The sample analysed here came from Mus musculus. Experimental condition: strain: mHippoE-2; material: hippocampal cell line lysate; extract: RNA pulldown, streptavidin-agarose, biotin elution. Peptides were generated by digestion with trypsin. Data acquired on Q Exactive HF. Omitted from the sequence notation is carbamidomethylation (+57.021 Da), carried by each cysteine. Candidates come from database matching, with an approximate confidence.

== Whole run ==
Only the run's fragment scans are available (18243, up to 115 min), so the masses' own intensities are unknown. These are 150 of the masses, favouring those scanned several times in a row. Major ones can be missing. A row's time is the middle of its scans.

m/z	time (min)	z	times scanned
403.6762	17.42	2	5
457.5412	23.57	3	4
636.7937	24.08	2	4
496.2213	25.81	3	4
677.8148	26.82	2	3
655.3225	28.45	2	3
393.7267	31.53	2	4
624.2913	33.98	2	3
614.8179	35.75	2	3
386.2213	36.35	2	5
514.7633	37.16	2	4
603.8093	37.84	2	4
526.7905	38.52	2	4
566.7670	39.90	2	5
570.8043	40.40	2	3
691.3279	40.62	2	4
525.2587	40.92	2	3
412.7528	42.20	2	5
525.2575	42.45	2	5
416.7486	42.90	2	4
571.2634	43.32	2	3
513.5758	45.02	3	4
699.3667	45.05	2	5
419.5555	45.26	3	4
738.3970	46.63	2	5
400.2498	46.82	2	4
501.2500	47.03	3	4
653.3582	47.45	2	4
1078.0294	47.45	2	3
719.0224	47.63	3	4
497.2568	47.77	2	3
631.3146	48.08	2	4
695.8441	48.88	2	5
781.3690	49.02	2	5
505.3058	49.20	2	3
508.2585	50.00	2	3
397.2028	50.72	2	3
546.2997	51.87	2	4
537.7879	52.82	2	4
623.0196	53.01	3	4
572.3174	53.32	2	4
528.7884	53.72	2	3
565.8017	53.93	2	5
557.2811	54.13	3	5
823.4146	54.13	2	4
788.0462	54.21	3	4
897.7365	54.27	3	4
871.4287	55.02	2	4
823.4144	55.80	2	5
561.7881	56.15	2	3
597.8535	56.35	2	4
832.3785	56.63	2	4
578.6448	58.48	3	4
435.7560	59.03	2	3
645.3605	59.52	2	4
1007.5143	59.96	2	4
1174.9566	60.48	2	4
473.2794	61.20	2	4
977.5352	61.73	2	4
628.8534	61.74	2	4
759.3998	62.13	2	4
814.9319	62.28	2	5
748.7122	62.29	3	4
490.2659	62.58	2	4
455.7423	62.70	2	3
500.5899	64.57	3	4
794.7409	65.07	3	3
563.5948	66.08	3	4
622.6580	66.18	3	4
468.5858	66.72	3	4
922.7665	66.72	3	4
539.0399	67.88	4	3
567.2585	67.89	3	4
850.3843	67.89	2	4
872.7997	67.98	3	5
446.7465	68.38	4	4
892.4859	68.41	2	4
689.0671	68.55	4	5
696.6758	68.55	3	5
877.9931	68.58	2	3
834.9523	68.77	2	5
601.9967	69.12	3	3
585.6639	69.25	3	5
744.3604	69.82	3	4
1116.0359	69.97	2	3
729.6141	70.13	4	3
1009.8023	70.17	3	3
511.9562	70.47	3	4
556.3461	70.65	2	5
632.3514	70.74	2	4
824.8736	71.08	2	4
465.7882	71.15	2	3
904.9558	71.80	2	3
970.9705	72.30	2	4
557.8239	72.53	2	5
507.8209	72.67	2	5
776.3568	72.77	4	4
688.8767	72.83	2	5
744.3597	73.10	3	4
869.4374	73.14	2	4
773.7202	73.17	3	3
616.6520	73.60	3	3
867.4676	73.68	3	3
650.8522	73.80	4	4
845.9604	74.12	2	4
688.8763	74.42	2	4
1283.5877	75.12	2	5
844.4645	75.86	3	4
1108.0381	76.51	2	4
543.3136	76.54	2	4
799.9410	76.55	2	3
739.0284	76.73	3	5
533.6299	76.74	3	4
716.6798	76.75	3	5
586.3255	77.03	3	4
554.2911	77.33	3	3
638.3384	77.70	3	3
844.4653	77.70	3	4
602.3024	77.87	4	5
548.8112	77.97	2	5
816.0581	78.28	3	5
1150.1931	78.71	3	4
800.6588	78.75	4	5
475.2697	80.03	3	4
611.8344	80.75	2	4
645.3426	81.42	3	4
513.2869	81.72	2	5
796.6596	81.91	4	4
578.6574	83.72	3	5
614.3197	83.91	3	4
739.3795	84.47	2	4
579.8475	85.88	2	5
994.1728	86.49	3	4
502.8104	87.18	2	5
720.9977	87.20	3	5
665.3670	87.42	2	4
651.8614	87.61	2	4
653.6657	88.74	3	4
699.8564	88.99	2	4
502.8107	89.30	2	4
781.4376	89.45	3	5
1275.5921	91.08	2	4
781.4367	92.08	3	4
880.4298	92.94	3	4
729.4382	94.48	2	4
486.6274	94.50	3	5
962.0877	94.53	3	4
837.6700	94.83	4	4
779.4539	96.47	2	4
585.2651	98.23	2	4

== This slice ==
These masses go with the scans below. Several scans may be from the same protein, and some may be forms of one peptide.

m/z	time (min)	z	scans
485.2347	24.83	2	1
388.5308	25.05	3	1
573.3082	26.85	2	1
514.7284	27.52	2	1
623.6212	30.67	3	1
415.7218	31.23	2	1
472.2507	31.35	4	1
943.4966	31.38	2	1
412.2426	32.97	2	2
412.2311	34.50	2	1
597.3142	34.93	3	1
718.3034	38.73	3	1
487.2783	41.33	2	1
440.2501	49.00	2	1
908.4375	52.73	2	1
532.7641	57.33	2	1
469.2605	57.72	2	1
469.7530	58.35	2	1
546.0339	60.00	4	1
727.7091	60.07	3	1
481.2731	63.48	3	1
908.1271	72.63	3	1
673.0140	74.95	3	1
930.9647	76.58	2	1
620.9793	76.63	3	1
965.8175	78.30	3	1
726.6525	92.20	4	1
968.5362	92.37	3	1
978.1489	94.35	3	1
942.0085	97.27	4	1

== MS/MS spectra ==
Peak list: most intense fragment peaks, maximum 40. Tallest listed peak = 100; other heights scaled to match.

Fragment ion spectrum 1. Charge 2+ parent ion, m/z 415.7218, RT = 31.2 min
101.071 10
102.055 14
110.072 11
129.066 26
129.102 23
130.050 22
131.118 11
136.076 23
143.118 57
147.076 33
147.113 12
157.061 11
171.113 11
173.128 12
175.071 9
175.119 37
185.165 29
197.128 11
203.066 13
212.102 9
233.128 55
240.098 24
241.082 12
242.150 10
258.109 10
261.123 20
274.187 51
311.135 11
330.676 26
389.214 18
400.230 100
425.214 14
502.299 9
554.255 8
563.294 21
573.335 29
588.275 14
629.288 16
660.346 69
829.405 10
Candidates, best first:
* EQALDVR (secure)
Identified fragments:
Imm-Q: 101.071
a1: 102.055
y1: 175.119
b2-H2O: 240.098
b2-NH3: 241.082
b2: 258.109
y2: 274.187
b3-H2O: 311.135
y3: 389.214
y4: 502.299
y5: 573.335

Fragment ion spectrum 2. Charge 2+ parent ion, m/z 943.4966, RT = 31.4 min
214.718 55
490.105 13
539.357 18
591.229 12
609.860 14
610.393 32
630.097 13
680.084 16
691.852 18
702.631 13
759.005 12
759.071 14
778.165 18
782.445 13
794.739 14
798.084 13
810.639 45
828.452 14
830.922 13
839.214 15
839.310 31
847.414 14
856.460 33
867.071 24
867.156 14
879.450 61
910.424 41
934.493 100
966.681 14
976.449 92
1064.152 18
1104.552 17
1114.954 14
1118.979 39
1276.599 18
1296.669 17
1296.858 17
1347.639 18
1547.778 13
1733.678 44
Candidates, best first:
* KPLSLAGDKETETQSGPK (probable)
Identified fragments:
b5: 539.357
b6: 610.393
b8: 782.445
y16^2+: 830.922
y8: 847.414
y17^2+: 879.450
p-H2O^2+: 934.493
y9: 976.449
y10: 1104.552
y12: 1276.599
y13: 1347.639

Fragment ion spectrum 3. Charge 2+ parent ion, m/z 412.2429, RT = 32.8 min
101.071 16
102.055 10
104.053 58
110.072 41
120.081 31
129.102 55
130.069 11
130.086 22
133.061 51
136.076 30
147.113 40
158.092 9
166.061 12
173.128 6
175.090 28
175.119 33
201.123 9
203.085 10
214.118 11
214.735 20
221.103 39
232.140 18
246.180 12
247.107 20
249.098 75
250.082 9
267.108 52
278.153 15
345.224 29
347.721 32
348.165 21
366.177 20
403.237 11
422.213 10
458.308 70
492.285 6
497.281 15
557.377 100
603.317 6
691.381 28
Candidates, best first:
* EHVLLGR (secure)
Identified fragments:
a1: 102.055
Imm-H: 110.072
y1-NH3: 158.092
y1: 175.119
y2: 232.140
b2-H2O: 249.098
b2: 267.108
y3: 345.224
y6^2+: 347.721
b3-H2O: 348.165
b3: 366.177
p-H2O^2+: 403.237
y4: 458.308
y5: 557.377

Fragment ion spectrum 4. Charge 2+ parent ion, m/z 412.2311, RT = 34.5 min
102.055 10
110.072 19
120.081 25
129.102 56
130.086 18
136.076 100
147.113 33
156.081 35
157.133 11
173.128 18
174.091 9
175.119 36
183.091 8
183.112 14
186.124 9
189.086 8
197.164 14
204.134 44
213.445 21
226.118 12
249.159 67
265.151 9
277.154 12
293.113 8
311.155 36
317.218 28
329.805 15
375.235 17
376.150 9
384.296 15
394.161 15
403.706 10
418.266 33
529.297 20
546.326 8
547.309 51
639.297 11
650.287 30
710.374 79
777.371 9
Candidates, best first:
* IYETLGK (secure)
Identified fragments:
Imm-E: 102.055
y1-H2O: 129.102
y1-NH3: 130.086
Imm-Y: 136.076
y1: 147.113
y2-H2O: 186.124
y2: 204.134
a2: 249.159
y5-H2O^2+: 265.151
b2: 277.154
internal YE: 293.113
y3: 317.218
internal YET-H2O: 376.150
internal YET: 394.161
y4: 418.266
y5-H2O: 529.297
y5: 547.309
y6: 710.374

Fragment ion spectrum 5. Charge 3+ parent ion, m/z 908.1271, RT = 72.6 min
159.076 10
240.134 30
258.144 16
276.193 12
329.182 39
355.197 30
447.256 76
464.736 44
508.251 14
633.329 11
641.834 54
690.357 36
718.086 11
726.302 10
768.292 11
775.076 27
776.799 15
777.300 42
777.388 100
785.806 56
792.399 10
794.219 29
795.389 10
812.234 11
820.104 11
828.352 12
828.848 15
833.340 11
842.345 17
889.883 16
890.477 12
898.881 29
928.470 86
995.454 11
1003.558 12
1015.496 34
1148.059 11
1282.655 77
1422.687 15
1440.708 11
Candidates, best first:
* ASVAVSSFEHAGPSLPGLSPGACSLPAR (probable)
Identified fragments:
b2: 159.076
b3-H2O: 240.134
b3: 258.144
b4: 329.182
internal GPSL: 355.197
y9^2+: 464.736
b10^2+: 508.251
y13^2+: 641.834
y9: 928.470
y23^2+: 1148.059
y13: 1282.655
b15-H2O: 1422.687
b15: 1440.708

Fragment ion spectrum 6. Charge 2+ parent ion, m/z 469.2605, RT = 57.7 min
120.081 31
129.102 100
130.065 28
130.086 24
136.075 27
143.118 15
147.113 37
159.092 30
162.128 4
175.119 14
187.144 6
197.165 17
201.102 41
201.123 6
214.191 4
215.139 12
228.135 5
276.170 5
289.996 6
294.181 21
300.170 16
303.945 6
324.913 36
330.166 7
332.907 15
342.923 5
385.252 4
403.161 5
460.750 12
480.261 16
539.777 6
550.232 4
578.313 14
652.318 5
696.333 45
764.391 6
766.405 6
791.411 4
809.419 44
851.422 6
Candidates, best first:
* KLTDWFK (secure)
Identified fragments:
Imm-F: 120.081
y1-H2O: 129.102
y1-NH3: 130.086
y1: 147.113
Imm-W: 159.092
a2: 214.191
y2-H2O: 276.170
y2: 294.181
internal LTD: 330.166
internal TDW: 403.161
p-NH3^2+: 460.750
y3: 480.261
internal TDWF: 550.232
y5: 696.333
b6: 791.411
y6: 809.419

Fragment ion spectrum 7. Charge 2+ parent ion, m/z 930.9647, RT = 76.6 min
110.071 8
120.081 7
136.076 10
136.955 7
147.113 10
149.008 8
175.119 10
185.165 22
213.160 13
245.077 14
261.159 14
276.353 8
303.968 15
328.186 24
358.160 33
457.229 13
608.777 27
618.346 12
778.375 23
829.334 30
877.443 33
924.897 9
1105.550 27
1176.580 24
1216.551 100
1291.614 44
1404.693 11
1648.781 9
Candidates, best first:
* VLDELDADIVCLQETK (secure)
Identified fragments:
y1: 147.113
a2: 185.165
b2: 213.160
internal DE: 245.077
b3: 328.186
internal LDE: 358.160
b4: 457.229
y5: 618.346
y6: 778.375
y7: 877.443
y9: 1105.550
y10: 1176.580
y11: 1291.614
y12: 1404.693
y14: 1648.781

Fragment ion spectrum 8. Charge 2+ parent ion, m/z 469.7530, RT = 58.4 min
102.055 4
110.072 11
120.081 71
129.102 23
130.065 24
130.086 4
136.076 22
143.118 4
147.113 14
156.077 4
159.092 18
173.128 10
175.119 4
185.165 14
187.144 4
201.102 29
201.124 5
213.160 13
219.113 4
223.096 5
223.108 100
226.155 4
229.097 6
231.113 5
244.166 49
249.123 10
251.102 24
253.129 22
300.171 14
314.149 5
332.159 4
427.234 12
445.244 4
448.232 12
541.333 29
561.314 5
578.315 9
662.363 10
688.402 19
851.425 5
Candidates, best first:
* SYFPSIPK (secure)
Identified fragments:
Imm-F: 120.081
y1-H2O: 129.102
y1-NH3: 130.086
Imm-Y: 136.076
y1: 147.113
internal SI-CO: 173.128
internal SI: 201.124
a2: 223.108
y2-H2O: 226.155
y2: 244.166
b2: 251.102
internal FPS-H2O: 314.149
internal FPS: 332.159
internal FPSI: 445.244
y5: 541.333
y6: 688.402

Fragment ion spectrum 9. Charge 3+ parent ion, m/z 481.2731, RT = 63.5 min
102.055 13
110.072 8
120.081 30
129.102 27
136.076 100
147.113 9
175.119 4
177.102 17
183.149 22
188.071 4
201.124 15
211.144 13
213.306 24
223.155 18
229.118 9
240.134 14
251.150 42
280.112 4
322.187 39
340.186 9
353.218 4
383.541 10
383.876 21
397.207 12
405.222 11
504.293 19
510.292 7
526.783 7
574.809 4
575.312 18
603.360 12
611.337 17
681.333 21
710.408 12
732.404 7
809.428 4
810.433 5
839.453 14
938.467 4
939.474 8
Candidates, best first:
* HIPGVVEVTLSYK (secure)
Identified fragments:
Imm-E: 102.055
Imm-H: 110.072
y1-H2O: 129.102
Imm-Y: 136.076
y1: 147.113
internal IP-CO: 183.149
internal VT: 201.124
internal IP: 211.144
a2: 223.155
internal VE: 229.118
b2: 251.150
internal PGVV: 353.218
y3: 397.207
b4: 405.222
b5: 504.293
y4: 510.292
b6: 603.360
y5: 611.337
y6: 710.408
b7: 732.404
y7: 839.453

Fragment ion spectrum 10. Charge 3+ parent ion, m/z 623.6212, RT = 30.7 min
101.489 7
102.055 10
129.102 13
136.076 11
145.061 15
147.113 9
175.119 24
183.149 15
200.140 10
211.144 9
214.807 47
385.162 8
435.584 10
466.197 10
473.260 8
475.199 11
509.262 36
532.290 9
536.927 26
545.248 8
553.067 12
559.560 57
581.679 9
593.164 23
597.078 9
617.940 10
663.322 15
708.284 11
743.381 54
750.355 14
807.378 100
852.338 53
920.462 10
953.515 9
Candidates, best first:
* SGSSM[Oxidation]KEEPLGSGM[Oxidation]NAVR (probable)
Identified fragments:
Imm-E: 102.055
b2: 145.061
y1: 175.119
internal PL-CO: 183.149
internal PL: 211.144
b9-H2O^2+: 466.197
b9^2+: 475.199
y10^2+: 509.262
p-NH3^3+: 617.940
y6: 663.322
y8-CH4SO: 743.381
y7: 750.355
y8: 807.378
b8: 852.338
y9: 920.462
y10-CH4SO: 953.515

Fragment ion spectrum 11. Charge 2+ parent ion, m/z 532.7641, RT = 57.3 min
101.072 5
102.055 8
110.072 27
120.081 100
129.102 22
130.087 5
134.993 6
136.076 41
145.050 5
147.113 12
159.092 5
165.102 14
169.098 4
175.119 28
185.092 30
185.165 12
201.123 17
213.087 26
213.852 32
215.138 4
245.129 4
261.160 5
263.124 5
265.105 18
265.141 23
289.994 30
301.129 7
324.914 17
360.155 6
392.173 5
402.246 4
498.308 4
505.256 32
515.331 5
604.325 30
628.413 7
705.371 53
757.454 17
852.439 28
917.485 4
Candidates, best first:
* DPFTVICGR (secure)
Identified fragments:
Imm-F: 120.081
y1: 175.119
a2: 185.092
internal TV: 201.123
b2: 213.087
internal PF: 245.129
b3: 360.155
y3: 392.173
y4: 505.256
y5: 604.325
y6: 705.371
y7: 852.439

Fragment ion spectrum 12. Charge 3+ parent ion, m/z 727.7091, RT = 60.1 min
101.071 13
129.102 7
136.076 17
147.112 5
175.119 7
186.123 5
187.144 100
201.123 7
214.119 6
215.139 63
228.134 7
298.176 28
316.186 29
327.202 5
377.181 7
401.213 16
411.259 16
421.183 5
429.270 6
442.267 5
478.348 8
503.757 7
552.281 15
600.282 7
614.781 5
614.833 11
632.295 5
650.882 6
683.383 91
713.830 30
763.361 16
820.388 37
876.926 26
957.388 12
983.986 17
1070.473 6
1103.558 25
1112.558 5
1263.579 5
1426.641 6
Candidates, best first:
* TLTLINVYCPHADPGKPER (secure)
Identified fragments:
Imm-Y: 136.076
y1: 175.119
internal GK: 186.123
a2: 187.144
internal NV: 214.119
b2: 215.139
internal IN: 228.134
b3-H2O: 298.176
b3: 316.186
internal INV: 327.202
internal NVY: 377.181
y3: 401.213
b4-H2O: 411.259
internal PHAD: 421.183
b4: 429.270
internal TLIN: 442.267
y9^2+: 503.757
y10^2+: 552.281
y11^2+: 632.295
y6: 683.383
y12^2+: 713.830
y13^2+: 763.361
y14^2+: 820.388
y15^2+: 876.926
y17^2+: 983.986
y10: 1103.558
y11: 1263.579
y12: 1426.641

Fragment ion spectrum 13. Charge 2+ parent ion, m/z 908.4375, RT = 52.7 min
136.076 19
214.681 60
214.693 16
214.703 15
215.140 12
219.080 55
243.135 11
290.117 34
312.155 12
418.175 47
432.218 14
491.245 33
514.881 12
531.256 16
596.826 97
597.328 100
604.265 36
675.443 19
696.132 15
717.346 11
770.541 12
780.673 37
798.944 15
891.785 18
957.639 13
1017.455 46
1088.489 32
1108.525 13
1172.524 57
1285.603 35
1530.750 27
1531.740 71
Candidates, best first:
* M[Oxidation]AAQIIGNM[Oxidation]YSLTDQK (probable)
Identified fragments:
Imm-Y: 136.076
b2: 219.080
b3: 290.117
b4: 418.175
y4: 491.245
b5: 531.256
y10-CH4SO: 1108.525
y10: 1172.524
y11: 1285.603

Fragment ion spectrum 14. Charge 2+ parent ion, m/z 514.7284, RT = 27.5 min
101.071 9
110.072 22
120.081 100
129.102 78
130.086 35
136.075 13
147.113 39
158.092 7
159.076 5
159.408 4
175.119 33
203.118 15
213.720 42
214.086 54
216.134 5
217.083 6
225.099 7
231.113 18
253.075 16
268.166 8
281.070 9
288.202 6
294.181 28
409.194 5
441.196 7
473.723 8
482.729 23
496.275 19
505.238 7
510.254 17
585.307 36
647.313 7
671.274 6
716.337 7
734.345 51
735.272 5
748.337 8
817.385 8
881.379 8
Candidates, best first:
* FM[Oxidation]SHSEFK (secure)
Identified fragments:
Imm-H: 110.072
Imm-F: 120.081
y1-H2O: 129.102
y1-NH3: 130.086
y1: 147.113
internal SE: 217.083
internal SH: 225.099
b2-CH4SO: 231.113
y2: 294.181
y7-CH4SO^2+: 409.194
y7^2+: 441.196
p-CH4SO^2+: 482.729
y4: 510.254
y5: 647.313
b6-CH4SO: 671.274
y6-H2O: 716.337
y6: 734.345
b6: 735.272
y7-CH4SO: 817.385
y7: 881.379

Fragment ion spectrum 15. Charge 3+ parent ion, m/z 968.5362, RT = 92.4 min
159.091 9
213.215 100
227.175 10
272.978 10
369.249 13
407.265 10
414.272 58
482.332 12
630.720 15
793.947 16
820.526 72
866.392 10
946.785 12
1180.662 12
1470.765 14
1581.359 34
Candidates, best first:
* LIAALSTPSQQVQESVASCLPPLVPAVK (uncertain)
Identified fragments:
b2: 227.175
b4: 369.249
internal PPLV: 407.265
y4: 414.272
b5: 482.332
y8: 820.526
y11: 1180.662

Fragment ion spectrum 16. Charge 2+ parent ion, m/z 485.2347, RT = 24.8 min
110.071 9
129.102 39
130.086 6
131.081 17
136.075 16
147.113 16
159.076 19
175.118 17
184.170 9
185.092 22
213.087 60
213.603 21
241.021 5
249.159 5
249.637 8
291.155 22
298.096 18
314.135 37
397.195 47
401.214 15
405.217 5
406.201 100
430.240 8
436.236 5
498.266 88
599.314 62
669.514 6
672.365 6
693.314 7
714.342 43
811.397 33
Candidates, best first:
* ASPDTPPER (secure)
Identified fragments:
a2: 131.081
b2: 159.076
y1: 175.118
internal SP: 185.092
internal PD: 213.087
y4^2+: 249.637
y5-H2O^2+: 291.155
internal PDT: 314.135
y7-H2O^2+: 397.195
y3: 401.214
y7^2+: 406.201
y4: 498.266
y5: 599.314
y6: 714.342
y7: 811.397

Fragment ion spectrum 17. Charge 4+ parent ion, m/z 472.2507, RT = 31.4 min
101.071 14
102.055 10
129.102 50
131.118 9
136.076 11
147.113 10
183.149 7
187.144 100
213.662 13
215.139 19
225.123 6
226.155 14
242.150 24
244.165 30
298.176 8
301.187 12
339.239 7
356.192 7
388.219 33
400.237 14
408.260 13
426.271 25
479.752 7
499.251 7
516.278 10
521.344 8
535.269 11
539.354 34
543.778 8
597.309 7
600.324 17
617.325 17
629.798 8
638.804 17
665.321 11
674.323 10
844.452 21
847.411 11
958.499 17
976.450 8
The same neutral mass as scan 2, at another charge and at about the same time. Shared peaks include scan 2's b5, y8 and y9.
Candidates, best first:
* KPLSLAGDKETETQSGPK (secure)
Identified fragments:
Imm-Q: 101.071
Imm-E: 102.055
y1-H2O: 129.102
y1: 147.113
b2: 226.155
internal LAG: 242.150
y2: 244.165
internal PLS: 298.176
y3: 301.187
b3: 339.239
y4: 388.219
b4-H2O: 408.260
b4: 426.271
y5-NH3: 499.251
y5: 516.278
b5-H2O: 521.344
b5: 539.354
y10-H2O^2+: 543.778
y6: 617.325
y12-H2O^2+: 629.798
y12^2+: 638.804
y13-H2O^2+: 665.321
y13^2+: 674.323
y8: 847.411
y9: 976.450

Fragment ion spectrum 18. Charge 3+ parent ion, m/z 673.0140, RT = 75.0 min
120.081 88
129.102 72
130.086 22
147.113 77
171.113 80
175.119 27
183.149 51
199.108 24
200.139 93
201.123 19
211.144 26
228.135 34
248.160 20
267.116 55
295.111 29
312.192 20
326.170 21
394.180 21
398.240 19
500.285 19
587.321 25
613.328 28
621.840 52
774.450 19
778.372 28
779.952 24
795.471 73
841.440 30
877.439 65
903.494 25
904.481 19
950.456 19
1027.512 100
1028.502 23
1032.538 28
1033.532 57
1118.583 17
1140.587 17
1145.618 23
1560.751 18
Against scan 7, the neutral mass is about 156.11 Da heavier. Shared peaks include scan 7's y1, y6 and y7. Shifted by that mass: that scan's b4 to 613.328 (b5 here).
Candidates, best first:
* RVLDELDADIVCLQETK (probable)
Identified fragments:
b2-NH3^2+: 120.081
y1-H2O: 129.102
y1-NH3: 130.086
y1: 147.113
y2: 248.160
b5: 613.328
y6: 778.372
b7: 841.440
y7: 877.439
b9: 1027.512
b10: 1140.587

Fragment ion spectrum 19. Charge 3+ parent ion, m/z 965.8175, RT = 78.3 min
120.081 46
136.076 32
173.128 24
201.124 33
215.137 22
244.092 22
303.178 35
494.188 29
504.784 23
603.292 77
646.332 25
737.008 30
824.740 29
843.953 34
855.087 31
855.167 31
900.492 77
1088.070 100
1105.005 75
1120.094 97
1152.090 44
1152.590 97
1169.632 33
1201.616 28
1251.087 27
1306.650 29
Candidates, best first:
* YSNEVQDM[Oxidation]ILSNAVADRIPIAM[Oxidation]SGIR (uncertain)
Identified fragments:
Imm-Y: 136.076
b4: 494.188
y16^2+: 843.953
y17^2+: 900.492
y20^2+: 1088.070
y21-CH4SO^2+: 1120.094
y21^2+: 1152.090
y21^2+ 13C: 1152.590
y22-CH4SO^2+: 1169.632
y22^2+: 1201.616

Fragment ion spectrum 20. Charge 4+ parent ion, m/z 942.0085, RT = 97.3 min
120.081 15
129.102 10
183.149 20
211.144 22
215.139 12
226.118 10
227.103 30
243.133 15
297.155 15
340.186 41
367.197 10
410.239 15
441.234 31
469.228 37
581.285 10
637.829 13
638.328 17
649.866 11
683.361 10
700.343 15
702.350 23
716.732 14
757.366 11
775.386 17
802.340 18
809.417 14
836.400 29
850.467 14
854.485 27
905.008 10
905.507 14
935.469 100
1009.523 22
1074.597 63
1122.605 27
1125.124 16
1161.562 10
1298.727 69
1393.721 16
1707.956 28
Candidates, best first:
* ANQGHSLQVPELELTPLETPQALPLTLVHGTFWK (probable)
Identified fragments:
Imm-F: 120.081
y1-H2O: 129.102
internal PL-CO: 183.149
internal PL: 211.144
internal LT: 215.139
internal PQ: 226.118
internal PE: 227.103
internal EL: 243.133
internal PQA: 297.155
internal PEL: 340.186
internal PQAL: 410.239
internal ELTP: 441.234
internal PELE: 469.228
b11^2+: 581.285
b12^2+: 637.829
y5: 638.328
y11^2+: 649.866
internal PELELT: 683.361
b13^2+: 702.350
y19^3+: 716.732
y6: 775.386
b15^2+: 809.417
b8: 836.400
y15^2+: 854.485
y16^2+: 905.008
y16^2+ 13C: 905.507
b9: 935.469
y19^2+: 1074.597
y20^2+: 1125.124
b11: 1161.562
y11: 1298.727
y15: 1707.956

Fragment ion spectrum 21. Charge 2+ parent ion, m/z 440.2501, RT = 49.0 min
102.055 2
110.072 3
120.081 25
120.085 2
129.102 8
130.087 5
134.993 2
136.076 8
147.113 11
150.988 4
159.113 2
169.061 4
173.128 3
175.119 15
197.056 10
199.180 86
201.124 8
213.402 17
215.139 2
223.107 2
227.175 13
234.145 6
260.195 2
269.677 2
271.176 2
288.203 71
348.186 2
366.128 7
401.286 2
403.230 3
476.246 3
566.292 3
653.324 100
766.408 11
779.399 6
Candidates, best first:
* LISYDLR (secure)
Identified fragments:
Imm-Y: 136.076
internal IS-CO: 173.128
y1: 175.119
a2: 199.180
internal IS: 201.124
b2: 227.175
y2-NH3: 271.176
y2: 288.203
internal SYD: 366.128
y3: 403.230
y4: 566.292
y5: 653.324
y6: 766.408

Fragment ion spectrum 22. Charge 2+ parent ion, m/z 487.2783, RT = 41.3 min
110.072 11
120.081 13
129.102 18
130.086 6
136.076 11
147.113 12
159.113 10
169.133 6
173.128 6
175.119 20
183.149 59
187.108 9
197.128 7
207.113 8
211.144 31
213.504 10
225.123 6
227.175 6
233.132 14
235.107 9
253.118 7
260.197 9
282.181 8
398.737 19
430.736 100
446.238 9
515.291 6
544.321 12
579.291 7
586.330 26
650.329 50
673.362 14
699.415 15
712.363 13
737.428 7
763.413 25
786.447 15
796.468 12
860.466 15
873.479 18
Candidates, best first:
* IPIAM[Oxidation]SGIR (secure)
Identified fragments:
y1: 175.119
a2: 183.149
b2: 211.144
internal PIA: 282.181
y8-CH4SO^2+: 398.737
y8^2+: 430.736
y5-CH4SO: 515.291
y5: 579.291
y6-CH4SO: 586.330
y6: 650.329
y7-CH4SO: 699.415
y7: 763.413
y8-CH4SO: 796.468
y8: 860.466

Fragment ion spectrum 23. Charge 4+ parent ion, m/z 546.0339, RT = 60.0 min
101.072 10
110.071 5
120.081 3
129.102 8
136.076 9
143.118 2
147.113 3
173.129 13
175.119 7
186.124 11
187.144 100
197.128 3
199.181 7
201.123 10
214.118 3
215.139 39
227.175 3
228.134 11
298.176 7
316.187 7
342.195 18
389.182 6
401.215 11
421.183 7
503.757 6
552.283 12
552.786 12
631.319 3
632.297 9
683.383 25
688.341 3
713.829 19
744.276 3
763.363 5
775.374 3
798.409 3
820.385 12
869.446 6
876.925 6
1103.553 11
The same neutral mass as scan 12, in a different charge state and at about the same time. Shared peaks include scan 12's y9^2+, y10, y10^2+, y11^2+, y12^2+, y13^2+, y14^2+ and y15^2+.
Candidates, best first:
* TLTLINVYCPHADPGKPER (secure)
Identified fragments:
Imm-H: 110.071
Imm-Y: 136.076
y1: 175.119
internal GK: 186.124
a2: 187.144
b2-H2O: 197.128
internal LI-CO: 199.181
internal NV: 214.118
b2: 215.139
internal LI: 227.175
internal IN: 228.134
b3-H2O: 298.176
b3: 316.187
y6^2+: 342.195
y3: 401.215
internal PHAD: 421.183
y9^2+: 503.757
y10^2+: 552.283
y10^2+ 13C: 552.786
y11^2+: 632.297
y6: 683.383
y12^2+: 713.829
y13^2+: 763.363
y7: 798.409
y14^2+: 820.385
y8: 869.446
y15^2+: 876.925
y10: 1103.553

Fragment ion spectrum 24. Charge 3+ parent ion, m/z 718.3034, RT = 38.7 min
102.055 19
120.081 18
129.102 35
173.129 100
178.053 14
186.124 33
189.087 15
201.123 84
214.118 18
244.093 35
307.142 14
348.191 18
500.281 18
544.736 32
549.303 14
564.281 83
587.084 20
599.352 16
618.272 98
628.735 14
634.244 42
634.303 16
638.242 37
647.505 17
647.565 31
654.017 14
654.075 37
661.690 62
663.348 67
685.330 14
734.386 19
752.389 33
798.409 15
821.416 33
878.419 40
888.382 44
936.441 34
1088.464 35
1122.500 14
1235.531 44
Candidates, best first:
* SEQDQAENEGEDSAVLM[Oxidation]ER (probable)
Identified fragments:
Imm-E: 102.055
a2: 189.087
y4-CH4SO: 500.281
y4: 564.281
y5-CH4SO: 599.352
y5: 663.348
y6: 734.386
y7: 821.416
y8: 936.441
y10: 1122.500

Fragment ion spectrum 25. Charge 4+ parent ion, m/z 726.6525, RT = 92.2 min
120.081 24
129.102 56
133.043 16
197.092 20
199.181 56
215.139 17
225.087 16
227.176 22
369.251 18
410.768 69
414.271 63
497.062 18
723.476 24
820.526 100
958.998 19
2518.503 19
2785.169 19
Candidates, best first:
* LIAALSTPSQQVQESVASCLPPLVPAVK (uncertain)
Identified fragments:
y1-H2O: 129.102
Imm-C(cam): 133.043
a2: 199.181
b2: 227.176
b4: 369.251
y8^2+: 410.768
y4: 414.271
y7: 723.476
y8: 820.526

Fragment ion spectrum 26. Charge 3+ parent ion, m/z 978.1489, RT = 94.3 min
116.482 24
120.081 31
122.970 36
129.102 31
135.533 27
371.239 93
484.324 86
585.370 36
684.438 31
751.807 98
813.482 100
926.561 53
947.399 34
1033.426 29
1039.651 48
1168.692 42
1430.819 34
Candidates, best first:
* SPGDGHNAPAEGPEGEYVELLEVTLPVR (probable)
Identified fragments:
y3: 371.239
y4: 484.324
y5: 585.370
y6: 684.438
b16^2+: 751.807
y7: 813.482
y8: 926.561
b19^2+: 947.399
b11: 1033.426
y9: 1039.651
y10: 1168.692
y12: 1430.819

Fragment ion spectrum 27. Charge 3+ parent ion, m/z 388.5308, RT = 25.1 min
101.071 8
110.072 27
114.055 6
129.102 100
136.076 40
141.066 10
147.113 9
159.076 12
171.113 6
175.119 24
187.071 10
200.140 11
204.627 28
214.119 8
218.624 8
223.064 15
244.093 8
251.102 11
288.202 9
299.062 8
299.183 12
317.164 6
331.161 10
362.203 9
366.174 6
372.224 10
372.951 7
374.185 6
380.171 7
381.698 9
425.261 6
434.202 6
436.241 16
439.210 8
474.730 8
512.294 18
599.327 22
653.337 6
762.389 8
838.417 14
Candidates, best first:
* SKADYSSHLR (secure)
Identified fragments:
Imm-H: 110.072
Imm-Y: 136.076
y1: 175.119
y2: 288.202
y6^2+: 381.698
y3: 425.261
y7^2+: 439.210
y8^2+: 474.730
y4: 512.294
y5: 599.327
y6: 762.389

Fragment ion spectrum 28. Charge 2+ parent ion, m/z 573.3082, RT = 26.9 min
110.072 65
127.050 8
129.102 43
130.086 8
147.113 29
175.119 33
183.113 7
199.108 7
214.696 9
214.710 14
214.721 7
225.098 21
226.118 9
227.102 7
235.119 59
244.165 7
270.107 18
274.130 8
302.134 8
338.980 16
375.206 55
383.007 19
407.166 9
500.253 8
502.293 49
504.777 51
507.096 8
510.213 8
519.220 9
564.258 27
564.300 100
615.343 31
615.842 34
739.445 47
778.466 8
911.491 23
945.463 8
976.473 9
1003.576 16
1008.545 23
Candidates, best first:
* HPGDPERLPK (secure)
Identified fragments:
Imm-H: 110.072
y1-H2O: 129.102
y1-NH3: 130.086
y1: 147.113
internal PE-CO: 199.108
internal PE: 227.102
b2: 235.119
y2: 244.165
internal PGD: 270.107
b3-H2O: 274.130
b4: 407.166
b9^2+: 500.253
y9^2+: 504.777
p-H2O^2+: 564.300
y6: 739.445
y8: 911.491
y9: 1008.545

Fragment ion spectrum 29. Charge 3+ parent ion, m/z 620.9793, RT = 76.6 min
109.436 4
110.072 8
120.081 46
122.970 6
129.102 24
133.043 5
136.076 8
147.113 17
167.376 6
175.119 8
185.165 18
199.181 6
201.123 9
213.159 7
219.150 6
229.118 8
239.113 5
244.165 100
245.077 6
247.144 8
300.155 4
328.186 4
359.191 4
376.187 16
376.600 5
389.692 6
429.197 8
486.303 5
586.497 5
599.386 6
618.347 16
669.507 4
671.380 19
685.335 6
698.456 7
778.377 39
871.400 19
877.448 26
The same neutral mass as scan 7, at another charge and at about the same time. The peaks in common include that scan's b2, b3, y1, y5, y6 and y7.
Candidates, best first:
* VLDELDADIVCLQETK (secure)
Identified fragments:
y1-H2O: 129.102
Imm-C(cam): 133.043
y1: 147.113
a2: 185.165
b2: 213.159
internal LDA: 300.155
b3: 328.186
y3-H2O: 359.191
y6^2+: 389.692
internal ELDA: 429.197
y5: 618.347
b6: 685.335
y6: 778.377
b8: 871.400
y7: 877.448

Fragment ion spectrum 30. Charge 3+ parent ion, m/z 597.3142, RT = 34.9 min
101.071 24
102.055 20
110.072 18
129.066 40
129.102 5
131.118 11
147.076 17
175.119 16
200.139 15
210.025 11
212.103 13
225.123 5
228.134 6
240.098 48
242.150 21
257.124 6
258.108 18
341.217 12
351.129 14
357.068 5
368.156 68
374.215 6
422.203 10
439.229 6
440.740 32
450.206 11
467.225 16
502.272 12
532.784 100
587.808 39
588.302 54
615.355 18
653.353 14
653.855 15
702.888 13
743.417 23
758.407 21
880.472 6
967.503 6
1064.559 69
Candidates, best first:
* EQQVLQPSHQIQAQR (secure)
Identified fragments:
Imm-Q: 101.071
a1: 102.055
Imm-H: 110.072
y1: 175.119
internal QV-CO: 200.139
internal QV: 228.134
b2-H2O: 240.098
internal LQ: 242.150
internal QQ: 257.124
b2: 258.108
internal QVL: 341.217
b3-H2O: 368.156
y3: 374.215
y7^2+: 440.740
internal QPSH: 450.206
b4-H2O: 467.225
y4: 502.272
y9^2+: 532.784
y10-H2O^2+: 587.808
y5: 615.355
y11^2+: 653.353
y11^2+ 13C: 653.855
y12^2+: 702.888
y6: 743.417
y13-NH3^2+: 758.407
y7: 880.472
y8: 967.503
y9: 1064.559

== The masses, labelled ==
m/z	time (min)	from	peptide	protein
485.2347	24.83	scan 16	ASPDTPPER	Gcn1
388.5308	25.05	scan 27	SKADYSSHLR	Gcn1
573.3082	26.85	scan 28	HPGDPERLPK	Ebf1 (or a close relative)
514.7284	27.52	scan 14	FM[Oxidation]SHSEFK	Gcn1
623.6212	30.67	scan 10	SGSSM[Oxidation]KEEPLGSGM[Oxidation]NAVR	Ebf1
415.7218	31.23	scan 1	EQALDVR	Myo7a
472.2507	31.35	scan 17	KPLSLAGDKETETQSGPK	Trpt1
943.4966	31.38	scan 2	KPLSLAGDKETETQSGPK	Trpt1
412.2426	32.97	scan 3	EHVLLGR	Arhgef40
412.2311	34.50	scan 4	IYETLGK	Myo7a
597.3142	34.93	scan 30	EQQVLQPSHQIQAQR	Apex2
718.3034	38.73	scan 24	SEQDQAENEGEDSAVLM[Oxidation]ER	Eif3c
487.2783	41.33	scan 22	IPIAM[Oxidation]SGIR	Gcn1
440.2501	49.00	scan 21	LISYDLR	Lipe
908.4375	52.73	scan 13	M[Oxidation]AAQIIGNM[Oxidation]YSLTDQK	Gcn1
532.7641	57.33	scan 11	DPFTVICGR	Arhgef40
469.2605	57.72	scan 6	KLTDWFK	Gcn1
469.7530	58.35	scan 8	SYFPSIPK	Myo7a
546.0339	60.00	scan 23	TLTLINVYCPHADPGKPER	Apex2
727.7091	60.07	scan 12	TLTLINVYCPHADPGKPER	Apex2
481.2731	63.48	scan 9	HIPGVVEVTLSYK	Ebf1 (or a close relative)
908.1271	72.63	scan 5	ASVAVSSFEHAGPSLPGLSPGACSLPAR	Arhgef40
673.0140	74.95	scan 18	RVLDELDADIVCLQETK	Apex2
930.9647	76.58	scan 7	VLDELDADIVCLQETK	Apex2
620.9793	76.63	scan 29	VLDELDADIVCLQETK	Apex2
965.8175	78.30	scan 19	YSNEVQDM[Oxidation]ILSNAVADRIPIAM[Oxidation]SGIR (uncertain)	Gcn1, if the peptide is right
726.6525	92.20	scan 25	LIAALSTPSQQVQESVASCLPPLVPAVK (uncertain)	Gcn1, if the peptide is right
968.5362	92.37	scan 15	LIAALSTPSQQVQESVASCLPPLVPAVK (uncertain)	Gcn1, if the peptide is right
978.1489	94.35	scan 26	SPGDGHNAPAEGPEGEYVELLEVTLPVR	Arhgef40
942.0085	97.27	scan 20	ANQGHSLQVPELELTPLETPQALPLTLVHGTFWK	Trpt1

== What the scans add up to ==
- Scans 1, 4 and 8: 3 peptides of Unconventional myosin-VIIa (Myo7a, P97479). These scans cover residues 389-395, 1074-1080 and 2051-2058 of its 2215 residues.
- Scans 2, 17 and 20: 2 peptides of tRNA 2'-phosphotransferase 1 (Trpt1, Q8K3A2). These scans cover residues 97-130 and 220-237 of its 249 residues.
- Scans 3, 5, 11 and 26: 4 peptides of Rho guanine nucleotide exchange factor 40 (Arhgef40, Q3UPH7). These scans cover residues 226-253, 1054-1060, 1274-1282 and 1418-1445 of its 1517 residues.
- Scans 6, 13, 14, 16, 22 and 27: 6 peptides of Stalled ribosome sensor GCN1 (Gcn1, E9PVA8). These scans cover residues 252-259, 424-430, 1018-1026, 1634-1649, 2182-2191 and 2522-2530 of its 2671 residues. Scans 15, 19 and 25 may belong here too.
- Scans 7, 12, 18, 23, 29 and 30: 4 peptides of DNA-(apurinic or apyrimidinic site) endonuclease 2 (Apex2, Q68G58). These scans cover residues 33-49, 148-166 and 352-366 of its 516 residues.
- Scans 9, 10 and 28: 3 peptides of Transcription factor COE1 (Ebf1, Q07802). These scans cover residues 11-28, 318-330 and 366-375 of its 591 residues. 2 of the peptides could also come from a close relative.